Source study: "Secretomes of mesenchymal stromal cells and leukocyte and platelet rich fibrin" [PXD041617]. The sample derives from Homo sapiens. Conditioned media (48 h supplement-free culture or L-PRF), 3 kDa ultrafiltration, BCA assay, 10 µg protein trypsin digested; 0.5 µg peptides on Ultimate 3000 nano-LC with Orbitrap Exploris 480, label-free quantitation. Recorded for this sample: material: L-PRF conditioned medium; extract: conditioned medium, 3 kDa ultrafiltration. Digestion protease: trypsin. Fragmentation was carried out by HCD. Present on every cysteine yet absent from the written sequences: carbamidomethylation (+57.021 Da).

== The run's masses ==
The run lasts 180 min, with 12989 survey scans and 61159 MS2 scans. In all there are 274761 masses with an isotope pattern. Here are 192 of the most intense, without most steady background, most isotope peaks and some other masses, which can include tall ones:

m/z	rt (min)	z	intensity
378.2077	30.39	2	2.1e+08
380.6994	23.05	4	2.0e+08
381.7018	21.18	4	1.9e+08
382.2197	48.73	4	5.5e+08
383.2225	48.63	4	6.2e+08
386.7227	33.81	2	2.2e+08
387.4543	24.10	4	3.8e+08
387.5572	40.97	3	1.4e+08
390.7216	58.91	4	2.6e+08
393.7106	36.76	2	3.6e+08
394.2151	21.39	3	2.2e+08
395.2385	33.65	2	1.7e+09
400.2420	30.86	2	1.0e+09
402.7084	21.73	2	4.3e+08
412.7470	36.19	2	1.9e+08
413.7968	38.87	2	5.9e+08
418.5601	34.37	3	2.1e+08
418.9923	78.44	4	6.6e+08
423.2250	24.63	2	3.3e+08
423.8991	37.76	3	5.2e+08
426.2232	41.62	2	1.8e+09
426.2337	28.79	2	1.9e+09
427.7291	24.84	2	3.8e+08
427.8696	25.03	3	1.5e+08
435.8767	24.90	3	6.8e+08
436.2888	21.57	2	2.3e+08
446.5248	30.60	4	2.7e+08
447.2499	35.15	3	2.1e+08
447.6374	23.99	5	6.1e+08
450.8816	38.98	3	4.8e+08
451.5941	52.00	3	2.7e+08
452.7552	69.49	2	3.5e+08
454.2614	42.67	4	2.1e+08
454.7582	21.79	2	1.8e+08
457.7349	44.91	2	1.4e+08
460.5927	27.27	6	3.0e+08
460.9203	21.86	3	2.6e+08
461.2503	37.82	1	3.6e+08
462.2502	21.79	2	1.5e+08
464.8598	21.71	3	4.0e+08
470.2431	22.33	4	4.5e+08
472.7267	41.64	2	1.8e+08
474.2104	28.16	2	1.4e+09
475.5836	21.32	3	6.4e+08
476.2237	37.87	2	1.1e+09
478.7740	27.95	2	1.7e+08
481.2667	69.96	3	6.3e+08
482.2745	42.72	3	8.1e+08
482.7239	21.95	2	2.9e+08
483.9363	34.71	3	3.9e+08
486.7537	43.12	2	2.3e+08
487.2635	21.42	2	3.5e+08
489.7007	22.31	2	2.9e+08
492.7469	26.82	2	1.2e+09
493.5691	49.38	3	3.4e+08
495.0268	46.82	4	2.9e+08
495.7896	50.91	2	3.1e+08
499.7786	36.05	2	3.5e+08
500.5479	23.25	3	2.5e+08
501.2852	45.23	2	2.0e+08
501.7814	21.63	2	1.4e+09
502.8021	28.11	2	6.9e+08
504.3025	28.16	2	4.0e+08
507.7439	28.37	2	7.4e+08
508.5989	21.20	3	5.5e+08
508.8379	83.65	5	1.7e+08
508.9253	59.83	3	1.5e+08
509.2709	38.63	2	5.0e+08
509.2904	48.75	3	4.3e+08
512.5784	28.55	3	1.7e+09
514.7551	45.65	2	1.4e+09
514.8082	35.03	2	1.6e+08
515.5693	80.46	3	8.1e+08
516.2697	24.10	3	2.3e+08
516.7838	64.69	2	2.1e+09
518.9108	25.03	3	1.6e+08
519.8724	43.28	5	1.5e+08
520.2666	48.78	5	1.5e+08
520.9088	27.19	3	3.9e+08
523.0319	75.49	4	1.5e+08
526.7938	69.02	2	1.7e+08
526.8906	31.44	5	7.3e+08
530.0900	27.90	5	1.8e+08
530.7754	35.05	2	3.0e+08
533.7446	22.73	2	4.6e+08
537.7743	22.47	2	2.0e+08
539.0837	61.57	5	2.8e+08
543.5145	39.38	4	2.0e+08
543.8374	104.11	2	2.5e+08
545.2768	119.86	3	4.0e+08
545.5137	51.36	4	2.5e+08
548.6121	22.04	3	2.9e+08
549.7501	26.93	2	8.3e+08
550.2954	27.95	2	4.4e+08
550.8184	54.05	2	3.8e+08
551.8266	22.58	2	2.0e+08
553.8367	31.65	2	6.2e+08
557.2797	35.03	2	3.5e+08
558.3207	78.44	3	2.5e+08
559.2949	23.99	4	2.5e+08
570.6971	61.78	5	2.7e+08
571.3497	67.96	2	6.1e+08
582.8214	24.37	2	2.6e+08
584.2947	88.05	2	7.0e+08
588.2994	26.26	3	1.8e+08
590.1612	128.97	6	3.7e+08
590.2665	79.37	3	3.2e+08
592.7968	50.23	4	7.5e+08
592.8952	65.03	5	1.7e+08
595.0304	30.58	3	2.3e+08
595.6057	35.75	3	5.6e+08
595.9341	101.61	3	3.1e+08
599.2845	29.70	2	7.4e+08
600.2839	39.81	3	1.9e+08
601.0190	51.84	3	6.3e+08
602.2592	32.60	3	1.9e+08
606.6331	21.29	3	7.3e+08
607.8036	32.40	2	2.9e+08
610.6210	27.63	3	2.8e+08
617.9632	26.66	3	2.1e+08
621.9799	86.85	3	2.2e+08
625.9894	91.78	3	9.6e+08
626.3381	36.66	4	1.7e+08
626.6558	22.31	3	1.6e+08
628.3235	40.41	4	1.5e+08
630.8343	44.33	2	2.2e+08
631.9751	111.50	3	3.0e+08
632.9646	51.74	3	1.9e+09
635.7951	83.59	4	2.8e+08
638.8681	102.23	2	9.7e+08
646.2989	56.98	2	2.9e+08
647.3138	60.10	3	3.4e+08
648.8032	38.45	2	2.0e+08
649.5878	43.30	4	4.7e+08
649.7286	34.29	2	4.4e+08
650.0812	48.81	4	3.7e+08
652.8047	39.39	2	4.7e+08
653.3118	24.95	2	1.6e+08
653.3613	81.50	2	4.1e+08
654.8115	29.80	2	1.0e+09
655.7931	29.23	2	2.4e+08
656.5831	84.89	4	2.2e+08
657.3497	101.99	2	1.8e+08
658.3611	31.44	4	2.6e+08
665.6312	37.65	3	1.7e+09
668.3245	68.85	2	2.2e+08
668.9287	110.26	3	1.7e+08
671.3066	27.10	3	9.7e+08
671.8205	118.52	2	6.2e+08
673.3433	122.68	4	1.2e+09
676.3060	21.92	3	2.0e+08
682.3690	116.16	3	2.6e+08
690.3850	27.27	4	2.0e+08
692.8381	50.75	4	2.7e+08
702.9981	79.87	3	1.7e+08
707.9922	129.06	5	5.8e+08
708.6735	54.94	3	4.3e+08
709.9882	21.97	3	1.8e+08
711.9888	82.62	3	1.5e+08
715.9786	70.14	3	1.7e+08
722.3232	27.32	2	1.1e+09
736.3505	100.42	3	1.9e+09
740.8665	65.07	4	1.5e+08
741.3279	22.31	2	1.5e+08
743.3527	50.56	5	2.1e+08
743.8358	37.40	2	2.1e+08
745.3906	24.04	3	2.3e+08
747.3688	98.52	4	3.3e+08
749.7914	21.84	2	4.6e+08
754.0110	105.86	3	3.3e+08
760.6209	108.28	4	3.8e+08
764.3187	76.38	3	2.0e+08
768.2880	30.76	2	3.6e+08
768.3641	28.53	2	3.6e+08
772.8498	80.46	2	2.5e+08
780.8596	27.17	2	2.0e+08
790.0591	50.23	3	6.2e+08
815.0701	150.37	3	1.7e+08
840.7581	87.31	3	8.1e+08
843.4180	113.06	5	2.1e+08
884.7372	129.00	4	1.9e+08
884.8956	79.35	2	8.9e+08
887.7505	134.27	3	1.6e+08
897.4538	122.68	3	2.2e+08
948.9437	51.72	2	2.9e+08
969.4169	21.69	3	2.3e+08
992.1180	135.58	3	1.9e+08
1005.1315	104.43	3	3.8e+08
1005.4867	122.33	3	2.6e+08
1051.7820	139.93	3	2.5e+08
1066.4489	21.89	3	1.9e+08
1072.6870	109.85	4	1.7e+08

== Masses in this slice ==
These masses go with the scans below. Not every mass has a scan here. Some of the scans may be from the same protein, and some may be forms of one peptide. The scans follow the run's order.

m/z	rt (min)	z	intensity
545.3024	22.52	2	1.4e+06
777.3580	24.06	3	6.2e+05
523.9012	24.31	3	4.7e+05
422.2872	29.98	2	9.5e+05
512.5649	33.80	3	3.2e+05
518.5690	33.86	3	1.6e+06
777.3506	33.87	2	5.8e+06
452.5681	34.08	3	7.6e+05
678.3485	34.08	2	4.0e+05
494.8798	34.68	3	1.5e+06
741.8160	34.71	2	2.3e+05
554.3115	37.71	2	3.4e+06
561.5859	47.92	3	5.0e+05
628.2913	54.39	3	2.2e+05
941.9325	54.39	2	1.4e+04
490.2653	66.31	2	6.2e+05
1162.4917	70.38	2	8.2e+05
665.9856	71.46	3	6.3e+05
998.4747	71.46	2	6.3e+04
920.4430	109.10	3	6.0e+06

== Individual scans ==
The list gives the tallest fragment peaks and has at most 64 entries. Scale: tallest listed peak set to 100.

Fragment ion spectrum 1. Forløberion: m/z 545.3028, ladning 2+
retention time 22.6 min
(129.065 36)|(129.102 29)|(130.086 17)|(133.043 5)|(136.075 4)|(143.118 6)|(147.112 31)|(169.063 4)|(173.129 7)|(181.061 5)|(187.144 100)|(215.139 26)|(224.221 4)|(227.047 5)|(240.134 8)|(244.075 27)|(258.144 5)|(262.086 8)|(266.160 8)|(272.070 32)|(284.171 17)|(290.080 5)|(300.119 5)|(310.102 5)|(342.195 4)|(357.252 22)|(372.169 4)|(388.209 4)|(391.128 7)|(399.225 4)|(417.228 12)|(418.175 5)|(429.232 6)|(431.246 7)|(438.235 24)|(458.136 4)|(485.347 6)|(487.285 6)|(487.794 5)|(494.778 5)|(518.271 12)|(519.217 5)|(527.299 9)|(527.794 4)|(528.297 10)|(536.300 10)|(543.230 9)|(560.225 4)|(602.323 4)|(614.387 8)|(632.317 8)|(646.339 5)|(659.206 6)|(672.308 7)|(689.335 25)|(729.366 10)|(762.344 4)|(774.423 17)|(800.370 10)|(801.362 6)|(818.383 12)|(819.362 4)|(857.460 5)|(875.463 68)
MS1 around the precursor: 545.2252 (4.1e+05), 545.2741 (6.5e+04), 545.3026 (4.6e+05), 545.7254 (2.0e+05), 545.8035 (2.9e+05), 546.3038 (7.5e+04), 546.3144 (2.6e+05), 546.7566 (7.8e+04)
Assigned peaks:
y1 +K: 147.112
y3 +PI: 357.252
y4 +K: 485.347
y5 +E: 614.387
y6 +C: 774.423
y7 +T: 875.463
y7^2+: 438.235
y8^2+ +L: 494.778
b2 +TL: 215.139
y1-H2O: 129.102
y1-NH3: 130.086
y7-H2O: 857.460
y7-H2O^2+: 429.232
a2: 187.144
p-H2O^2+: 536.300
internal-EK-H2O: 240.134
internal-TC-H2O: 244.075
internal-EK: 258.144
internal-TC: 262.086
internal-CE-H2O: 272.070
internal-CE: 290.080
internal-TCE: 391.128
internal-CEK: 418.175
Imm-C(cam): 133.043
Top hit: TLTCEKPIK - 99%
From: Multimerin-1 (MMRN1, Q13201)

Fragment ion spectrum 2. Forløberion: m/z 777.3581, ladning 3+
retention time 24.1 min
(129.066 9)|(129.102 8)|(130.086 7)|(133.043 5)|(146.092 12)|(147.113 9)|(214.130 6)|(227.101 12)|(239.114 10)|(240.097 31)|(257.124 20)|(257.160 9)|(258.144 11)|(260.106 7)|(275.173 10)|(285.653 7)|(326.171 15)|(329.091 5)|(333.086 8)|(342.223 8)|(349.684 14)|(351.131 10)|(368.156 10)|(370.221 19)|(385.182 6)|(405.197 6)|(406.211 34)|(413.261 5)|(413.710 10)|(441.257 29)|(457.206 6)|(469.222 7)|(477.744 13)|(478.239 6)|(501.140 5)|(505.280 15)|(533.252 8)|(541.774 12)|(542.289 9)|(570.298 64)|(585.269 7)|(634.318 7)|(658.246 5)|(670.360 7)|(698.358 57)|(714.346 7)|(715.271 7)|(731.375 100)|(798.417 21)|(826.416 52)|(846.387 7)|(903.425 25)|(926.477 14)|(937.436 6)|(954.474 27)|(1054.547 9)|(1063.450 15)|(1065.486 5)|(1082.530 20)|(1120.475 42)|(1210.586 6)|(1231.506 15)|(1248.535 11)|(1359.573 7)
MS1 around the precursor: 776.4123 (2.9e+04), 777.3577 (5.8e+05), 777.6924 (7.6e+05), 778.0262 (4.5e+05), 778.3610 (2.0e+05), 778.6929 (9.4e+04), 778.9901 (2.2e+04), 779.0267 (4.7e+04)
Assigned peaks:
y1 +K: 147.113
y2 +Q: 275.173
y3 +M: 406.211
y4 +V: 505.280
y5 +E: 634.318
y6 +P: 731.375
y8 +GD: 903.425
y9 +C: 1063.450
y10 +G: 1120.475
y11 +Q: 1248.535
b2 +GR: 214.130
b4 +GV: 370.221
b5 +A: 441.257
b6 +E: 570.298
b6^2+: 285.653
b7 +Q: 698.358
b7^2+: 349.684
b8 +Q: 826.416
b8^2+: 413.710
b9 +Q: 954.474
b9^2+: 477.744
b10 +Q: 1082.530
b10^2+: 541.774
b11 +Q: 1210.586
y1-H2O: 129.102
y1-NH3: 130.086
y2-H2O: 257.160
y2-NH3: 258.144
y6-NH3: 714.346
y11-NH3: 1231.506
y12-NH3: 1359.573
b8-NH3^2+: 405.197
b9-NH3^2+: 469.222
b10-NH3^2+: 533.252
a4: 342.223
a5: 413.261
a7: 670.360
a8: 798.417
a9: 926.477
internal-PE: 227.101
internal-QQ: 257.124
internal-MQ: 260.106
internal-PEV: 326.171
internal-CGD: 333.086
internal-QQQ: 385.182
internal-AEQQ: 457.206
internal-PEVMQ: 585.269
Imm-C(cam): 133.043
Top hit: GRGVAEQQQQQGCGDPEVMQK - 99%
From: Multimerin-1 (MMRN1, Q13201)

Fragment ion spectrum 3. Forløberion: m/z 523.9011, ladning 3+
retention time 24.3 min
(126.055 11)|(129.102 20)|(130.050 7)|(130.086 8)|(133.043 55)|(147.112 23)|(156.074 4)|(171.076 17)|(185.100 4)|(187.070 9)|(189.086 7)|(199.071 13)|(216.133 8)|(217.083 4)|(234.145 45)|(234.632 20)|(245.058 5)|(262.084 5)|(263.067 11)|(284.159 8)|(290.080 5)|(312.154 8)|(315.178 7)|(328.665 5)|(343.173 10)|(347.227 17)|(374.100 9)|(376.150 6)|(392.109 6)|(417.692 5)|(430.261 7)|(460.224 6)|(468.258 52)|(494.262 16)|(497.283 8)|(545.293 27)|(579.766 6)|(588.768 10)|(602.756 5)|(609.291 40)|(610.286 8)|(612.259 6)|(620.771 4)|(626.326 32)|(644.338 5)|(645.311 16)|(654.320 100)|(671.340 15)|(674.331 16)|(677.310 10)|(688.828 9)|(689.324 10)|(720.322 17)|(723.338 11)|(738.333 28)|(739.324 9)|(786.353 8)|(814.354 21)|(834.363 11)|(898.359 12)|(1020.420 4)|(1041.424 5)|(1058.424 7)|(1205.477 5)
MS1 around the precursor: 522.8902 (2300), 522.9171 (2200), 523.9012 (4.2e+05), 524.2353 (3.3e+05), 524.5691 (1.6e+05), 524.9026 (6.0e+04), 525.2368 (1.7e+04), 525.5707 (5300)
Assigned peaks:
y1 +K: 147.112
y2 +S: 234.145
y3 +L: 347.227
y4 +M(ox): 494.262
y5 +D: 609.291
y6 +E: 738.333
y7 +C: 898.359
y10^2+ +RGE: 620.771
y11^2+ +L: 677.310
b2 +ES: 217.083
y1-H2O: 129.102
y1-NH3: 130.086
y2-H2O: 216.133
y5-CH4SO: 545.293
y6-CH4SO: 674.331
y6-H2O: 720.322
y7-CH4SO: 834.363
y10-CH4SO^2+: 588.768
y10-NH3^2+: 612.259
y11-CH4SO^2+: 645.311
b2-H2O: 199.071
b3-H2O: 312.154
b4-H2O: 468.258
b4-H2O^2+: 234.632
b6-H2O: 654.320
b7-H2O: 814.354
b9-H2O: 1058.424
b10-H2O: 1205.477
a2: 189.086
internal-GE: 187.070
internal-EC-CO: 262.084
internal-DM(ox): 263.067
internal-EC: 290.080
internal-RGE: 343.173
internal-DM(ox)L: 376.150
Imm-C(cam): 133.043
Top hit: ESLRGECEDM(ox)LSK - 99%
From: Multimerin-1 (MMRN1, Q13201)

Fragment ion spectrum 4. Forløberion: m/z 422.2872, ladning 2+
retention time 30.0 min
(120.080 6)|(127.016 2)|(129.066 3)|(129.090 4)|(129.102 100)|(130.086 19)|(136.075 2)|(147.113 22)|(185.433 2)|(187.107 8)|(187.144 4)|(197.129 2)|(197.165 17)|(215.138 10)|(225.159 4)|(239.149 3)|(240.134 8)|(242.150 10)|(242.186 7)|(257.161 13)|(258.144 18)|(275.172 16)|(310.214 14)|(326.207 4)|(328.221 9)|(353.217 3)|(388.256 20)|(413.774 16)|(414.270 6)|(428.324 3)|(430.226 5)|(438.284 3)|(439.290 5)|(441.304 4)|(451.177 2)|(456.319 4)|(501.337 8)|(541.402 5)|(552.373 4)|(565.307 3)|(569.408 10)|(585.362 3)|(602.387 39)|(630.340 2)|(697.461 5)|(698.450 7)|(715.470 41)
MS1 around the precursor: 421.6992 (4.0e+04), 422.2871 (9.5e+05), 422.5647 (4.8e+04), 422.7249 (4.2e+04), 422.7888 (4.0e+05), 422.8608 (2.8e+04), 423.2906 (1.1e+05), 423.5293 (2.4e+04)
Assigned peaks:
y1 +K: 147.113
y2 +Q: 275.172
y3 +L: 388.256
y4 +L: 501.337
y5 +T: 602.387
y6 +L: 715.470
b2 +KL: 242.186
b4 +TL: 456.319
b5 +L: 569.408
b6 +Q: 697.461
y1-H2O: 129.102
y1-NH3: 130.086
y2-H2O: 257.161
y2-NH3: 258.144
y5-NH3: 585.362
y6-NH3: 698.450
b2-NH3: 225.159
b3-NH3: 326.207
b4-NH3: 439.290
b5-NH3: 552.373
a4: 428.324
p-NH3^2+: 413.774
internal-LT-CO: 187.144
internal-LT-H2O: 197.129
internal-LT: 215.138
internal-LQ: 242.150
internal-LTL-H2O: 310.214
internal-LTL: 328.221
internal-LTLL: 441.304
Top hit: KLTLLQK - 99%
From: Multimerin-1 (MMRN1, Q13201) (or a close relative)

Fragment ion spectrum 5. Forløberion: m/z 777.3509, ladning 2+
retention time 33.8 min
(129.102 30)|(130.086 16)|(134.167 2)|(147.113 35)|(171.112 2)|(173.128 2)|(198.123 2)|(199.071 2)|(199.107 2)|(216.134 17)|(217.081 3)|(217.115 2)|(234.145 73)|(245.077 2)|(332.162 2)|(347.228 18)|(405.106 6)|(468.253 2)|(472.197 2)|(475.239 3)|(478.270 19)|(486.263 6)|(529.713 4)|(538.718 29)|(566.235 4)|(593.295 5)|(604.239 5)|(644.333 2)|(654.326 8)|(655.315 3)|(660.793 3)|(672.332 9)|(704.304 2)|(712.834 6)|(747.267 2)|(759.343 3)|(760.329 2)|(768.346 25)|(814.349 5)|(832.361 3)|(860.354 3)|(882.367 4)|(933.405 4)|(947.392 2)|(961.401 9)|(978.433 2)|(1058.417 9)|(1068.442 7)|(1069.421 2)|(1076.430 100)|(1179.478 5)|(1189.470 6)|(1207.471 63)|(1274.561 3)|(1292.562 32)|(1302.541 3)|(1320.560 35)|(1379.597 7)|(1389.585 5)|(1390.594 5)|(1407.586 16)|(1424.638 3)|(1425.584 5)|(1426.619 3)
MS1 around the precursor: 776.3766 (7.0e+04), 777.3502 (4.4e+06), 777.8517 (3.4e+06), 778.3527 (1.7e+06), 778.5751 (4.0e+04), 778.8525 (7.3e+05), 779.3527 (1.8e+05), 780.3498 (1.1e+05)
Compared with scan 3, the neutral mass is about 15.99 Da lighter. The peaks in common include scan 3's b2, y1, y2 and y3. Moved by the same mass: scan 3's y4 to 478.270, y5 to 593.295, y7 to 882.367.
Assigned peaks:
y1 +K: 147.113
y2 +S: 234.145
y3 +L: 347.228
y4 +M: 478.270
y5 +D: 593.295
y7 +CE: 882.367
y9 +GE: 1068.442
y12 +SLR: 1424.638
y12^2+: 712.834
b2 +ES: 217.081
b4 +LR: 486.263
b6 +GE: 672.332
b7 +C: 832.361
b8 +E: 961.401
b9 +D: 1076.430
b9^2+: 538.718
b10 +M: 1207.471
b10^2+: 604.239
b11 +L: 1320.560
b12 +S: 1407.586
b12^2+: 704.304
y1-H2O: 129.102
y1-NH3: 130.086
y2-H2O: 216.134
y2-NH3: 217.115
b2-H2O: 199.071
b4-H2O: 468.253
b6-H2O: 654.326
b7-H2O: 814.349
b8-H2O^2+: 472.197
b9-H2O: 1058.417
b9-H2O^2+: 529.713
b10-H2O: 1189.470
b11-H2O: 1302.541
b12-H2O: 1389.585
a6: 644.333
a8: 933.405
a10: 1179.478
a11: 1292.562
a12: 1379.597
p-H2O^2+: 768.346
internal-ED: 245.077
internal-MLS: 332.162
internal-CED: 405.106
b12-H2O M+1: 1390.594
Top hit: ESLRGECEDMLSK - 99%
From: Multimerin-1 (MMRN1, Q13201)

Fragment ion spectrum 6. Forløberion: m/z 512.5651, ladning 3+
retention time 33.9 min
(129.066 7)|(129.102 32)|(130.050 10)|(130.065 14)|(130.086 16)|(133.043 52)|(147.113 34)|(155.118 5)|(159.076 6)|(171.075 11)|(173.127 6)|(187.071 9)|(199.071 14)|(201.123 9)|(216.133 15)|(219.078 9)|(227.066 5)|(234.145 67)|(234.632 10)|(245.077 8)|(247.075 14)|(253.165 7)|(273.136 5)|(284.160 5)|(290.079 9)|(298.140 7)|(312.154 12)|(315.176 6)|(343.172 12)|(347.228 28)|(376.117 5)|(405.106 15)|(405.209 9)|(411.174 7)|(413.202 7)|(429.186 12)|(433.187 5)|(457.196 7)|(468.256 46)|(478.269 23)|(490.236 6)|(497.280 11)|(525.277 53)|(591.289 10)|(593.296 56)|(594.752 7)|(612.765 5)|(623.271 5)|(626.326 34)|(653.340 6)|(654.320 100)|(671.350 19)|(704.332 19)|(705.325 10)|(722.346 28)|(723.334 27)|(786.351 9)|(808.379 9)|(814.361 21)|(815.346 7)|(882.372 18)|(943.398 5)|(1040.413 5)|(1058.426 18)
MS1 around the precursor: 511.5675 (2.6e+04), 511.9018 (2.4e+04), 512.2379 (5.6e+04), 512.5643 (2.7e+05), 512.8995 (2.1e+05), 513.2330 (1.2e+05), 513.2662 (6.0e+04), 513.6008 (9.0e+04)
Assigned peaks:
y1 +K: 147.113
y2 +S: 234.145
y3 +L: 347.228
y4 +M: 478.269
y5 +D: 593.296
y7 +CE: 882.372
y10^2+ +RGE: 612.765
b2 +ES(-h2o): 199.071
b3 +L: 312.154
b4 +R: 468.256
b4^2+: 234.632
b5 +G: 525.277
b6 +E: 654.320
b8 +CE: 943.398
b9 +D: 1058.426
y1-H2O: 129.102
y1-NH3: 130.086
y2-H2O: 216.133
y6-H2O: 704.332
b9-H2O: 1040.413
a2: 171.075
a3: 284.160
a5: 497.280
a6: 626.326
internal-GE-CO: 159.076
internal-LS-CO: 173.127
internal-GE: 187.071
internal-LS: 201.123
internal-DM-CO: 219.078
internal-ED-H2O: 227.066
internal-ED: 245.077
internal-DM: 247.075
internal-EC: 290.079
internal-RGE: 343.172
internal-EDM: 376.117
internal-CED: 405.106
Imm-C(cam): 133.043
Top hit: ES(-h2o)LRGECEDMLSK - 45%; else E(-h2o)SLRGECEDMLSK - 20%; else ESLRGE(-h2o)CEDMLSK - 20%; else anything else - 15%
From: Multimerin-1 (MMRN1, Q13201)

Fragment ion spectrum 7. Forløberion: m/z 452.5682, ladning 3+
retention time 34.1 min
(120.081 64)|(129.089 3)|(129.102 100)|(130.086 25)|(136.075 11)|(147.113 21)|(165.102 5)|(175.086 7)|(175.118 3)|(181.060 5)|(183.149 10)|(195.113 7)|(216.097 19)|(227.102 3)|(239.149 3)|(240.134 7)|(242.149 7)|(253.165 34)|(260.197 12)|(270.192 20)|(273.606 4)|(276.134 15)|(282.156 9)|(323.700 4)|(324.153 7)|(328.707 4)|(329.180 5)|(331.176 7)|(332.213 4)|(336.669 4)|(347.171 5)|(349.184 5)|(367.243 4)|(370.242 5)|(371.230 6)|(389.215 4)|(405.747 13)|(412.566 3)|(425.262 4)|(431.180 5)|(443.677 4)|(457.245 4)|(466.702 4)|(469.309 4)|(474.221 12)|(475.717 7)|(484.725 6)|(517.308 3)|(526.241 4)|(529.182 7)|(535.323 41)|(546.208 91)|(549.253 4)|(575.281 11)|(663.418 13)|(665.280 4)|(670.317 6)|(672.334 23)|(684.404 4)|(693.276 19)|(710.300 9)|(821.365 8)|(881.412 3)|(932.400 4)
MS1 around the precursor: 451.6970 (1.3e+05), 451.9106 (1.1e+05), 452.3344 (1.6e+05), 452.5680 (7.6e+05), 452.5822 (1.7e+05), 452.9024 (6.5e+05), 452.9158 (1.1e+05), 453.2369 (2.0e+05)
Assigned peaks:
y1 +K: 147.113
y2 +L: 260.197
y4 +FQ: 535.323
y5 +K: 663.418
y5^2+: 332.213
y6^2+ +F: 405.747
b3 +CRN: 431.180
b3^2+: 216.097
b4 +D: 546.208
b4^2+: 273.606
b5 +F: 693.276
b6 +K: 821.365
b7^2+ +F: 484.725
y1-H2O: 129.102
y1-NH3: 130.086
y3-H2O: 370.242
y3-NH3: 371.230
y5-NH3^2+: 323.700
b4-NH3: 529.182
b7-H2O^2+: 475.717
a5: 665.280
internal-QL: 242.149
internal-FQ: 276.134
internal-FQL: 389.215
Imm-F: 120.081
Top hit: CRNDFKFQLK - 99%
From: Multimerin-1 (MMRN1, Q13201)

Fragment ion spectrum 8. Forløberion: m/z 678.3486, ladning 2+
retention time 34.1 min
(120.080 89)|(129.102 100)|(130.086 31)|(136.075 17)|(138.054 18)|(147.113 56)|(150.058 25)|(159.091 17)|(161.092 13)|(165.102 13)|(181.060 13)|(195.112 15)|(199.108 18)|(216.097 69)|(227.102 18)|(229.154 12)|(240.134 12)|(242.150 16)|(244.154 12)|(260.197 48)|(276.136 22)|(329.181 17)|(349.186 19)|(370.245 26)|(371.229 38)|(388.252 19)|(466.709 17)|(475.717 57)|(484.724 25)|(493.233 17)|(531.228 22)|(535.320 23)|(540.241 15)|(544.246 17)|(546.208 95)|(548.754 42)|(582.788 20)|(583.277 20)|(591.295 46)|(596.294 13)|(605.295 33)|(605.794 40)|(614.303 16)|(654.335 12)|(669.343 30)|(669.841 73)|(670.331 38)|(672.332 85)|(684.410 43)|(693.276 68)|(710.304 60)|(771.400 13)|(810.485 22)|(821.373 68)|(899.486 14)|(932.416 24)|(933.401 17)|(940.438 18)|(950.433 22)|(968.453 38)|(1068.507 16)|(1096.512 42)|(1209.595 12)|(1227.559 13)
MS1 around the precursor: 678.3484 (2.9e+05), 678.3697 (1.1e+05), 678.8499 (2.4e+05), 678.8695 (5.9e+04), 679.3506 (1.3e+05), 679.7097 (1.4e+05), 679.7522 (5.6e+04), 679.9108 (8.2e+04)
The same neutral mass as scan 7, in a different charge state and at about the same time. Recurring here: scan 7's b4, b5, b6, b7^2+, y1, y2 and y4.
Assigned peaks:
y1 +K: 147.113
y2 +L: 260.197
y3 +Q: 388.252
y4 +F: 535.320
y6 +FK: 810.485
b4: 546.208
b5 +F: 693.276
b6 +K: 821.373
b7 +F: 968.453
b7^2+: 484.724
b8 +Q: 1096.512
b8^2+: 548.754
b9 +L: 1209.595
b9^2+: 605.295
y1-H2O: 129.102
y1-NH3: 130.086
y3-H2O: 370.245
y3-NH3: 371.229
b7-H2O: 950.433
b7-H2O^2+: 475.717
b8-NH3^2+: 540.241
b9-H2O^2+: 596.294
a8: 1068.507
p-H2O^2+: 669.343
p-NH3^2+: 669.841
internal-QL: 242.150
internal-FQ: 276.136
Imm-F: 120.080
b9^2+ M+1: 605.794
Top hit: CRNDFKFQLK - 99%
From: Multimerin-1 (MMRN1, Q13201)

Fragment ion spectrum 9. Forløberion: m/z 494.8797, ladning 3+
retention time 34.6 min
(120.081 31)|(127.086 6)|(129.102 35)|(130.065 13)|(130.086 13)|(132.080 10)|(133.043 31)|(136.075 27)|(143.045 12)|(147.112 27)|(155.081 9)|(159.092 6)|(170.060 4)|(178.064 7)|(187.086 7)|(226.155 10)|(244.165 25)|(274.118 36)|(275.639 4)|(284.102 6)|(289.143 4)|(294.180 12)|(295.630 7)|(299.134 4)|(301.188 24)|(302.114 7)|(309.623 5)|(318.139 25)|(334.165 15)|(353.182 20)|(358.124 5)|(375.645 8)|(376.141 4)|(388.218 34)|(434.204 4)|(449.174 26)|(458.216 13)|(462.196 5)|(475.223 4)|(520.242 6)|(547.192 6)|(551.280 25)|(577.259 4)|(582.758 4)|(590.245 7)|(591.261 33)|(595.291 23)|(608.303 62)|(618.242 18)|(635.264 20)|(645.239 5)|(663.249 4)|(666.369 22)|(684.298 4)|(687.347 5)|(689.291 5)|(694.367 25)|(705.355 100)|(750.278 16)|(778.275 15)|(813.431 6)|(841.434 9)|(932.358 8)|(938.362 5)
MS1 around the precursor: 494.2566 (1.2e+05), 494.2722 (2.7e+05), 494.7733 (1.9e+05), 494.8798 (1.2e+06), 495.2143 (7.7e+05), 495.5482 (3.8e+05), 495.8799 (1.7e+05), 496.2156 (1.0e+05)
Assigned peaks:
y1 +K: 147.112
y2 +P: 244.165
y3 +G: 301.188
y4 +S: 388.218
y5 +Y: 551.280
y6 +G: 608.303
y7 +P: 705.355
y7^2+: 353.182
y10^2+ +RCC: 591.261
y11^2+ +W: 684.298
b2 +DW: 302.114
b3 +R: 458.216
b4 +C: 618.242
b4^2+: 309.623
b5 +C: 778.275
b7 +PG: 932.358
y1-H2O: 129.102
y1-NH3: 130.086
y2-H2O: 226.155
y7-H2O: 687.347
y10-NH3^2+: 582.758
b2-H2O: 284.102
a2: 274.118
a4: 590.245
a5: 750.278
internal-PG-CO: 127.086
internal-PG: 155.081
internal-PGYSG: 462.196
internal-WRCC: 663.249
Imm-C(cam): 133.043
Imm-Y: 136.075
Imm-W: 159.092
Top hit: DWRCCPGYSGPK - 99%
From: Multimerin-1 (MMRN1, Q13201)

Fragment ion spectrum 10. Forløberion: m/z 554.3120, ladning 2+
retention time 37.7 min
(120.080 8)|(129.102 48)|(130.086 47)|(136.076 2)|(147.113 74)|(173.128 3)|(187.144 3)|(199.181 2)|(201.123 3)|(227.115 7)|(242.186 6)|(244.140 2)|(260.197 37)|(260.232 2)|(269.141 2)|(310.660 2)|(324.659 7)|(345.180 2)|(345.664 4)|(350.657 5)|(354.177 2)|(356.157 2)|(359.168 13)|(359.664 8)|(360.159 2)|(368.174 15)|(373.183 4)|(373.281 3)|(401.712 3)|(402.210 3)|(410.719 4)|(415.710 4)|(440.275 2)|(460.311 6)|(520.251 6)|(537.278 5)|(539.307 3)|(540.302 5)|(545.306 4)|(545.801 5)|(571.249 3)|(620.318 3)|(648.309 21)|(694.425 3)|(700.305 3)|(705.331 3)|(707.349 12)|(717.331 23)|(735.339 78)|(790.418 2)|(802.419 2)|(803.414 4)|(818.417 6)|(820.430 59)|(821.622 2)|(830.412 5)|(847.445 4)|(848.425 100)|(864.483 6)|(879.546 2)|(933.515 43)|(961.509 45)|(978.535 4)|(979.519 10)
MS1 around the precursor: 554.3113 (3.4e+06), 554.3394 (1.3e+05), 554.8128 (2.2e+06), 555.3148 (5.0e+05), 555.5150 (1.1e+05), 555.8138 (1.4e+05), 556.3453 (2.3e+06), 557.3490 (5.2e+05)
Assigned peaks:
y1 +K: 147.113
y2 +L: 260.197
y3 +L: 373.281
y4 +S: 460.311
y7 +EFQ: 864.483
b2 +SR: 244.140
b3 +E: 373.183
b4 +F: 520.251
b5 +Q: 648.309
b5^2+: 324.659
b6 +S: 735.339
b6^2+: 368.174
b7 +L: 848.425
b8 +L: 961.509
y1-H2O: 129.102
y1-NH3: 130.086
y2-H2O: 242.186
b2-NH3: 227.115
b3-NH3: 356.157
b6-H2O: 717.331
b6-H2O^2+: 359.168
b6-NH3^2+: 359.664
b7-H2O: 830.412
b7-H2O^2+: 415.710
a5: 620.318
a6: 707.349
a7: 820.430
a8: 933.515
p-H2O^2+: 545.306
p-NH3^2+: 545.801
internal-SL-CO: 173.128
internal-SL: 201.123
Imm-F: 120.080
Top hit: SREFQSLLK - 99%
From: Multimerin-1 (MMRN1, Q13201)

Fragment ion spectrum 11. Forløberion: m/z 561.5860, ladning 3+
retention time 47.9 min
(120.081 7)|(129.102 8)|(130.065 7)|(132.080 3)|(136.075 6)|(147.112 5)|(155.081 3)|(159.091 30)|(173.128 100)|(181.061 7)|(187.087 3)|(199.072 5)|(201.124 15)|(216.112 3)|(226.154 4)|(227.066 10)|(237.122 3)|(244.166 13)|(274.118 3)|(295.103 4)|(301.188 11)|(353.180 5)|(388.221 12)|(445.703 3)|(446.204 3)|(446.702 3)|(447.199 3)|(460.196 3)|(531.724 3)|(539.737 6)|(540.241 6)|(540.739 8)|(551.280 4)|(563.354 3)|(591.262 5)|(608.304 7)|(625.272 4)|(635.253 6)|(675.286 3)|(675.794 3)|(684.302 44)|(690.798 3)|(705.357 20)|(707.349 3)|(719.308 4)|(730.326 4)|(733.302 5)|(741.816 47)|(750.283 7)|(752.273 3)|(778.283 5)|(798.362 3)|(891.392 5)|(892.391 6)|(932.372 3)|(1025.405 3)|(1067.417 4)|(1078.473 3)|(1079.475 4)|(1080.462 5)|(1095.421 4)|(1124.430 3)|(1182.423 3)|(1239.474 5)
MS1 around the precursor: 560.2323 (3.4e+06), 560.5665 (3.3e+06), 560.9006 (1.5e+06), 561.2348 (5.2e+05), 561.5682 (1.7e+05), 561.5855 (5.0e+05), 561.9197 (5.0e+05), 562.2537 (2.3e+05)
Relative to scan 9, the neutral mass is about 200.12 Da heavier. The peaks in common include that scan's y3, y4, y5, y6, y7, y7^2+, y10^2+ and y11^2+.
Assigned peaks:
y1 +K: 147.112
y2 +P: 244.166
y3 +G: 301.188
y4 +S: 388.221
y5 +Y: 551.280
y6 +G: 608.304
y7 +P: 705.357
y7^2+: 353.180
y9 +CC: 1025.405
y10^2+ +R: 591.262
y11^2+ +W: 684.302
y12^2+ +D: 741.816
y13^2+ +L: 798.362
b2 +SL: 201.124
y1-H2O: 129.102
y2-H2O: 226.154
y11-NH3^2+: 675.794
y12-NH3^2+: 733.302
a2: 173.128
internal-PG: 155.081
Imm-Y: 136.075
Imm-W: 159.091
Top hit: SLDWRCCPGYSGPK - 99%
From: Multimerin-1 (MMRN1, Q13201)

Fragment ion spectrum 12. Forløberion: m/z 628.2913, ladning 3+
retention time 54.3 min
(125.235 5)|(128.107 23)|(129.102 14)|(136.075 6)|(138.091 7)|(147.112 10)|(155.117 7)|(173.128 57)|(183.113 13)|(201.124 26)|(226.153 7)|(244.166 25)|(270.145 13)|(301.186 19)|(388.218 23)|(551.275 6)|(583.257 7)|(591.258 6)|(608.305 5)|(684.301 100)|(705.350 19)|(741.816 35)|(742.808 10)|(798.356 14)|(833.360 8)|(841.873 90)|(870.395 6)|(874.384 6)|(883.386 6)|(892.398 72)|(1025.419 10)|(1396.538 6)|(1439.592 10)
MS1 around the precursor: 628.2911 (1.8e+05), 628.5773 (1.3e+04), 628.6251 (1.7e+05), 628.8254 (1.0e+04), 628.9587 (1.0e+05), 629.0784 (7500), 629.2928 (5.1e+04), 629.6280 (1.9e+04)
Compared with scan 11, the neutral mass is about 200.12 Da heavier. Recurring here: that scan's y5, y6, y7, y9, y10^2+, y11^2+, y12^2+ and y13^2+.
Assigned peaks:
y1 +K: 147.112
y2 +P: 244.166
y3 +G: 301.186
y4 +S: 388.218
y5 +Y: 551.275
y6 +G: 608.305
y7 +P: 705.350
y9 +CC: 1025.419
y10^2+ +R: 591.258
y11^2+ +W: 684.301
y12^2+ +D: 741.816
y13^2+ +L: 798.356
y14^2+ +S: 841.873
y15^2+ +T: 892.398
b2 +VT: 201.124
y1-H2O: 129.102
y2-H2O: 226.153
y14-NH3^2+: 833.360
y15-H2O^2+: 883.386
b2-H2O: 183.113
b3-H2O: 270.145
a2: 173.128
Imm-Y: 136.075
Top hit: VTSLDWRCCPGYSGPK - 99%
From: Multimerin-1 (MMRN1, Q13201)

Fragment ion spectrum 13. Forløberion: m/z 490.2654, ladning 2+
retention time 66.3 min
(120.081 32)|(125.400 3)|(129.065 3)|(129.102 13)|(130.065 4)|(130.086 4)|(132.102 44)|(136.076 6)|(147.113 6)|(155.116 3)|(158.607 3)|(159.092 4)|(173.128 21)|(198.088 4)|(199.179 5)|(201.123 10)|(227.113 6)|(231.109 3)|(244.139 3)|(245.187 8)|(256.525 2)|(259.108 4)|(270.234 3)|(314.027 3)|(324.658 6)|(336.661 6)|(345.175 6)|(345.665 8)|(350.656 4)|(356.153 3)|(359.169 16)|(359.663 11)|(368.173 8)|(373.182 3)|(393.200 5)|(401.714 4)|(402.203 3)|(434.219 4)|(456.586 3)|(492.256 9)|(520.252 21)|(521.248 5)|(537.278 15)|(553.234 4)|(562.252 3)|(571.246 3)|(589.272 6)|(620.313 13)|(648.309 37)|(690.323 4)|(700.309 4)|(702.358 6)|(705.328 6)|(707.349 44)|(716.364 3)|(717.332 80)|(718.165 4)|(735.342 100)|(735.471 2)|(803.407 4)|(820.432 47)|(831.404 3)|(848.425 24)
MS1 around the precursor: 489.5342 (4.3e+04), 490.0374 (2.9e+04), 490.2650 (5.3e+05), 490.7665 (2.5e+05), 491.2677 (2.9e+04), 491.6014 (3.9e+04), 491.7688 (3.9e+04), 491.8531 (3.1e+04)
Compared with scan 10, this peptide measures about 128.09 Da lighter. Recurring here: that scan's b2, b3, b4, b5, b5^2+, b6, b6^2+ and b7. Shifted by that mass: scan 10's y2 to 132.102 (y1 here), y3 to 245.187 (y2 here).
Assigned peaks:
y1 +L: 132.102
y2 +L: 245.187
b2 +SR: 244.139
b3 +E: 373.182
b4 +F: 520.252
b5 +Q: 648.309
b5^2+: 324.658
b6 +S: 735.342
b6^2+: 368.173
b7 +L: 848.425
b2-NH3: 227.113
b3-NH3: 356.153
b6-H2O: 717.332
b6-H2O^2+: 359.169
b6-NH3^2+: 359.663
b7-NH3: 831.404
a4: 492.256
a5: 620.313
a6: 707.349
a7: 820.432
internal-SL-CO: 173.128
internal-SL: 201.123
Imm-F: 120.081
Top hit: SREFQSLL - 99%
From: Multimerin-1 (MMRN1, Q13201)

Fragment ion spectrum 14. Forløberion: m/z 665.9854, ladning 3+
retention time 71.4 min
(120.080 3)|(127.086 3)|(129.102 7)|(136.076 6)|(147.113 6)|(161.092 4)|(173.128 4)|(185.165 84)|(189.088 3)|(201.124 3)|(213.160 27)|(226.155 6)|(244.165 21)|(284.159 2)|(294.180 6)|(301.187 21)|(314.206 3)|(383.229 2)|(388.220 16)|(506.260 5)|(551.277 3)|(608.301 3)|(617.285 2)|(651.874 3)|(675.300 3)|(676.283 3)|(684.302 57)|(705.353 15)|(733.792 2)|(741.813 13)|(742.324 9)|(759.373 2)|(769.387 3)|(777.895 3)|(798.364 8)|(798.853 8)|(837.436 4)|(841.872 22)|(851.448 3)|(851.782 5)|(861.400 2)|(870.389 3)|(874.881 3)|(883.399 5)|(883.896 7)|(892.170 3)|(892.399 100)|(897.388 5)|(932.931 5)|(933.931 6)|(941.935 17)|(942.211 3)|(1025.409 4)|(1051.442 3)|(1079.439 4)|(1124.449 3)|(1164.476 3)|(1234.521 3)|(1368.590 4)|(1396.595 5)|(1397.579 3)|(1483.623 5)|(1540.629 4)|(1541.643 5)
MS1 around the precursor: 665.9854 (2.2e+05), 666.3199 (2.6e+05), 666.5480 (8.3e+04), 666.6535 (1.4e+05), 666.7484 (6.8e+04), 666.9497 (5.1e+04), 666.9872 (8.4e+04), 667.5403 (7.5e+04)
Compared with scan 12, the neutral mass is about 113.08 Da heavier. Shared peaks include scan 12's y6, y7, y9, y11^2+, y12^2+, y13^2+, y14^2+ and y15^2+. Moved by the same mass: scan 12's b2 to 314.206 (b3 here).
Assigned peaks:
y1 +K: 147.113
y2 +P: 244.165
y3 +G: 301.187
y4 +S: 388.220
y5 +Y: 551.277
y6 +G: 608.301
y7 +P: 705.353
y9 +CC: 1025.409
y11^2+ +WR: 684.302
y12^2+ +D: 741.813
y13^2+ +L: 798.364
y14^2+ +S: 841.872
y15^2+ +T: 892.399
y16^2+ +V: 941.935
b2 +IV: 213.160
b3 +T: 314.206
y1-H2O: 129.102
y2-H2O: 226.155
y3-NH3: 284.159
y10-NH3: 1164.476
y11-H2O^2+: 675.300
y15-H2O^2+: 883.399
y15-NH3^2+: 883.896
y16-H2O^2+: 932.931
b4-H2O: 383.229
a2: 185.165
internal-TS-CO: 161.092
internal-VT-CO: 173.128
internal-TS: 189.088
internal-VT: 201.124
Imm-Y: 136.076
Top hit: IVTSLDWRCCPGYSGPK - 99%
From: Multimerin-1 (MMRN1, Q13201)

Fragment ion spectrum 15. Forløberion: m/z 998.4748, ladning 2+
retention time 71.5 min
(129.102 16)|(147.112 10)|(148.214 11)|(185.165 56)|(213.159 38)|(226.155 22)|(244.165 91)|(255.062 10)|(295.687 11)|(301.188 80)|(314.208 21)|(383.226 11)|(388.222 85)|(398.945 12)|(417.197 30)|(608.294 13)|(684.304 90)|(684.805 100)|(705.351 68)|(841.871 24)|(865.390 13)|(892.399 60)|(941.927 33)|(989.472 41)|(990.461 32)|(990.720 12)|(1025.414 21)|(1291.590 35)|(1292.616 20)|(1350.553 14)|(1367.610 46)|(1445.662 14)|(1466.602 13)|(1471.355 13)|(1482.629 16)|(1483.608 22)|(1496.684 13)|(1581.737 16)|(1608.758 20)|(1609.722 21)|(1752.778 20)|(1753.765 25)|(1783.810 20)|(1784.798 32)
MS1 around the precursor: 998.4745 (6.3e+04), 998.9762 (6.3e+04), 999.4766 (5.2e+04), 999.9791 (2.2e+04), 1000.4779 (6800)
Same neutral mass as scan 14, at another charge and at about the same time. Shared peaks include scan 14's y4, y6, y7, y9, y11^2+, y14^2+, y15^2+ and y16^2+.
Assigned peaks:
y1 +K: 147.112
y2 +P: 244.165
y3 +G: 301.188
y4 +S: 388.222
y6 +GY: 608.294
y7 +P: 705.351
y8 +C: 865.390
y9 +C: 1025.414
y11 +WR: 1367.610
y11^2+: 684.304
y12 +D: 1482.629
y14^2+ +SL: 841.871
y15 +T: 1783.810
y15^2+: 892.399
y16^2+ +V: 941.927
b2 +IV: 213.159
b3 +T: 314.208
b10: 1291.590
b12 +PG: 1445.662
b13 +Y: 1608.758
b15 +SG: 1752.778
y1-H2O: 129.102
y2-H2O: 226.155
y11-NH3: 1350.553
b4-H2O: 383.226
a2: 185.165
p-H2O^2+: 989.472
internal-TSLD: 417.197
y11^2+ M+1: 684.805
y15 M+1: 1784.798
Top hit: IVTSLDWRCCPGYSGPK - 99%
From: Multimerin-1 (MMRN1, Q13201)

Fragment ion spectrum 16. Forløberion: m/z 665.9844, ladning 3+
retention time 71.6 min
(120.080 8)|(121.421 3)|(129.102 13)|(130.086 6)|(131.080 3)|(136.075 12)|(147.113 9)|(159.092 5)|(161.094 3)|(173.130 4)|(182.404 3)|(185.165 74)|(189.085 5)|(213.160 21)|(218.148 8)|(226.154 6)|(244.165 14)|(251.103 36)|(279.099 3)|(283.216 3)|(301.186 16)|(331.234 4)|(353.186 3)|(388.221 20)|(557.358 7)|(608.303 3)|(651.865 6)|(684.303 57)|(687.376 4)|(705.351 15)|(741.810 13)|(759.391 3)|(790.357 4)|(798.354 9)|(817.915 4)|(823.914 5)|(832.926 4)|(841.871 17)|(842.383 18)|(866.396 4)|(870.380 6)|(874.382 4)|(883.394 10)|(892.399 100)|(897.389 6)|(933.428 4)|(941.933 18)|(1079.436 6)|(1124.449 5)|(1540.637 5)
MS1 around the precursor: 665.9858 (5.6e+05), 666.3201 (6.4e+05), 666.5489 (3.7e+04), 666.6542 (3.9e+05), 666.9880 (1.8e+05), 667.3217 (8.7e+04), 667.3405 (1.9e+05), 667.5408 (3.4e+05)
The same precursor as scan 14 and at about the same time. Recurring here: scan 14's y6, y7, y11^2+, y12^2+, y13^2+, y14^2+, y15^2+ and y16^2+.
Assigned peaks:
y1 +K: 147.113
y2 +P: 244.165
y3 +G: 301.186
y4 +S: 388.221
y6 +GY: 608.303
y7 +P: 705.351
y7^2+: 353.186
y11^2+: 684.303
y12^2+ +D: 741.810
y13^2+ +L: 798.354
y14^2+ +S: 841.871
y15^2+ +T: 892.399
y16^2+ +V: 941.933
b2 +IV: 213.160
y1-H2O: 129.102
y1-NH3: 130.086
y2-H2O: 226.154
y15-H2O^2+: 883.394
y16-NH3^2+: 933.428
a2: 185.165
internal-TS-CO: 161.094
internal-TS: 189.085
internal-YS: 251.103
Imm-Y: 136.075
Imm-W: 159.092
Top hit: IVTSLDWRCCPGYSGPK - 99%
From: Multimerin-1 (MMRN1, Q13201)

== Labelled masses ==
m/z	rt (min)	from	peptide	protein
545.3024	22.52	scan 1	TLTCEKPIK	MMRN1
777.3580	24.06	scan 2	GRGVAEQQQQQGCGDPEVMQK	MMRN1
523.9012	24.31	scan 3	ESLRGECEDM(ox)LSK	MMRN1
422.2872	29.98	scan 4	KLTLLQK	MMRN1 (or a close relative)
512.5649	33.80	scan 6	ES(-h2o)LRGECEDMLSK (site uncertain)	MMRN1
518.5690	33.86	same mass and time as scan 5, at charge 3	ESLRGECEDMLSK	MMRN1
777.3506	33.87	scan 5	ESLRGECEDMLSK	MMRN1
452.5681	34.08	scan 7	CRNDFKFQLK	MMRN1
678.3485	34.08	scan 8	CRNDFKFQLK	MMRN1
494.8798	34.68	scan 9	DWRCCPGYSGPK	MMRN1
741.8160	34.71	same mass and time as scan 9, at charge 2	DWRCCPGYSGPK	MMRN1
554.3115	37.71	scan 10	SREFQSLLK	MMRN1
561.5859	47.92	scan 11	SLDWRCCPGYSGPK	MMRN1
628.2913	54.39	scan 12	VTSLDWRCCPGYSGPK	MMRN1
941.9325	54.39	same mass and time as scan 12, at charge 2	VTSLDWRCCPGYSGPK	MMRN1
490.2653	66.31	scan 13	SREFQSLL	MMRN1
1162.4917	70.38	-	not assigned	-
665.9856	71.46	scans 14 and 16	IVTSLDWRCCPGYSGPK	MMRN1
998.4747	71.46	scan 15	IVTSLDWRCCPGYSGPK	MMRN1
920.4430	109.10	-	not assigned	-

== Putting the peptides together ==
- Scans 1, 2, 3, 4, 5, 6, 7, 8, 9, 10, 11, 12, 13, 14, 15 and 16: 11 peptides of Multimerin-1 (MMRN1, Q13201). These scans cover residues 263-279, 303-323, 334-340, 368-376, 471-479 and 586-608 of its 1228 residues. 1 of the peptides could also come from a close relative.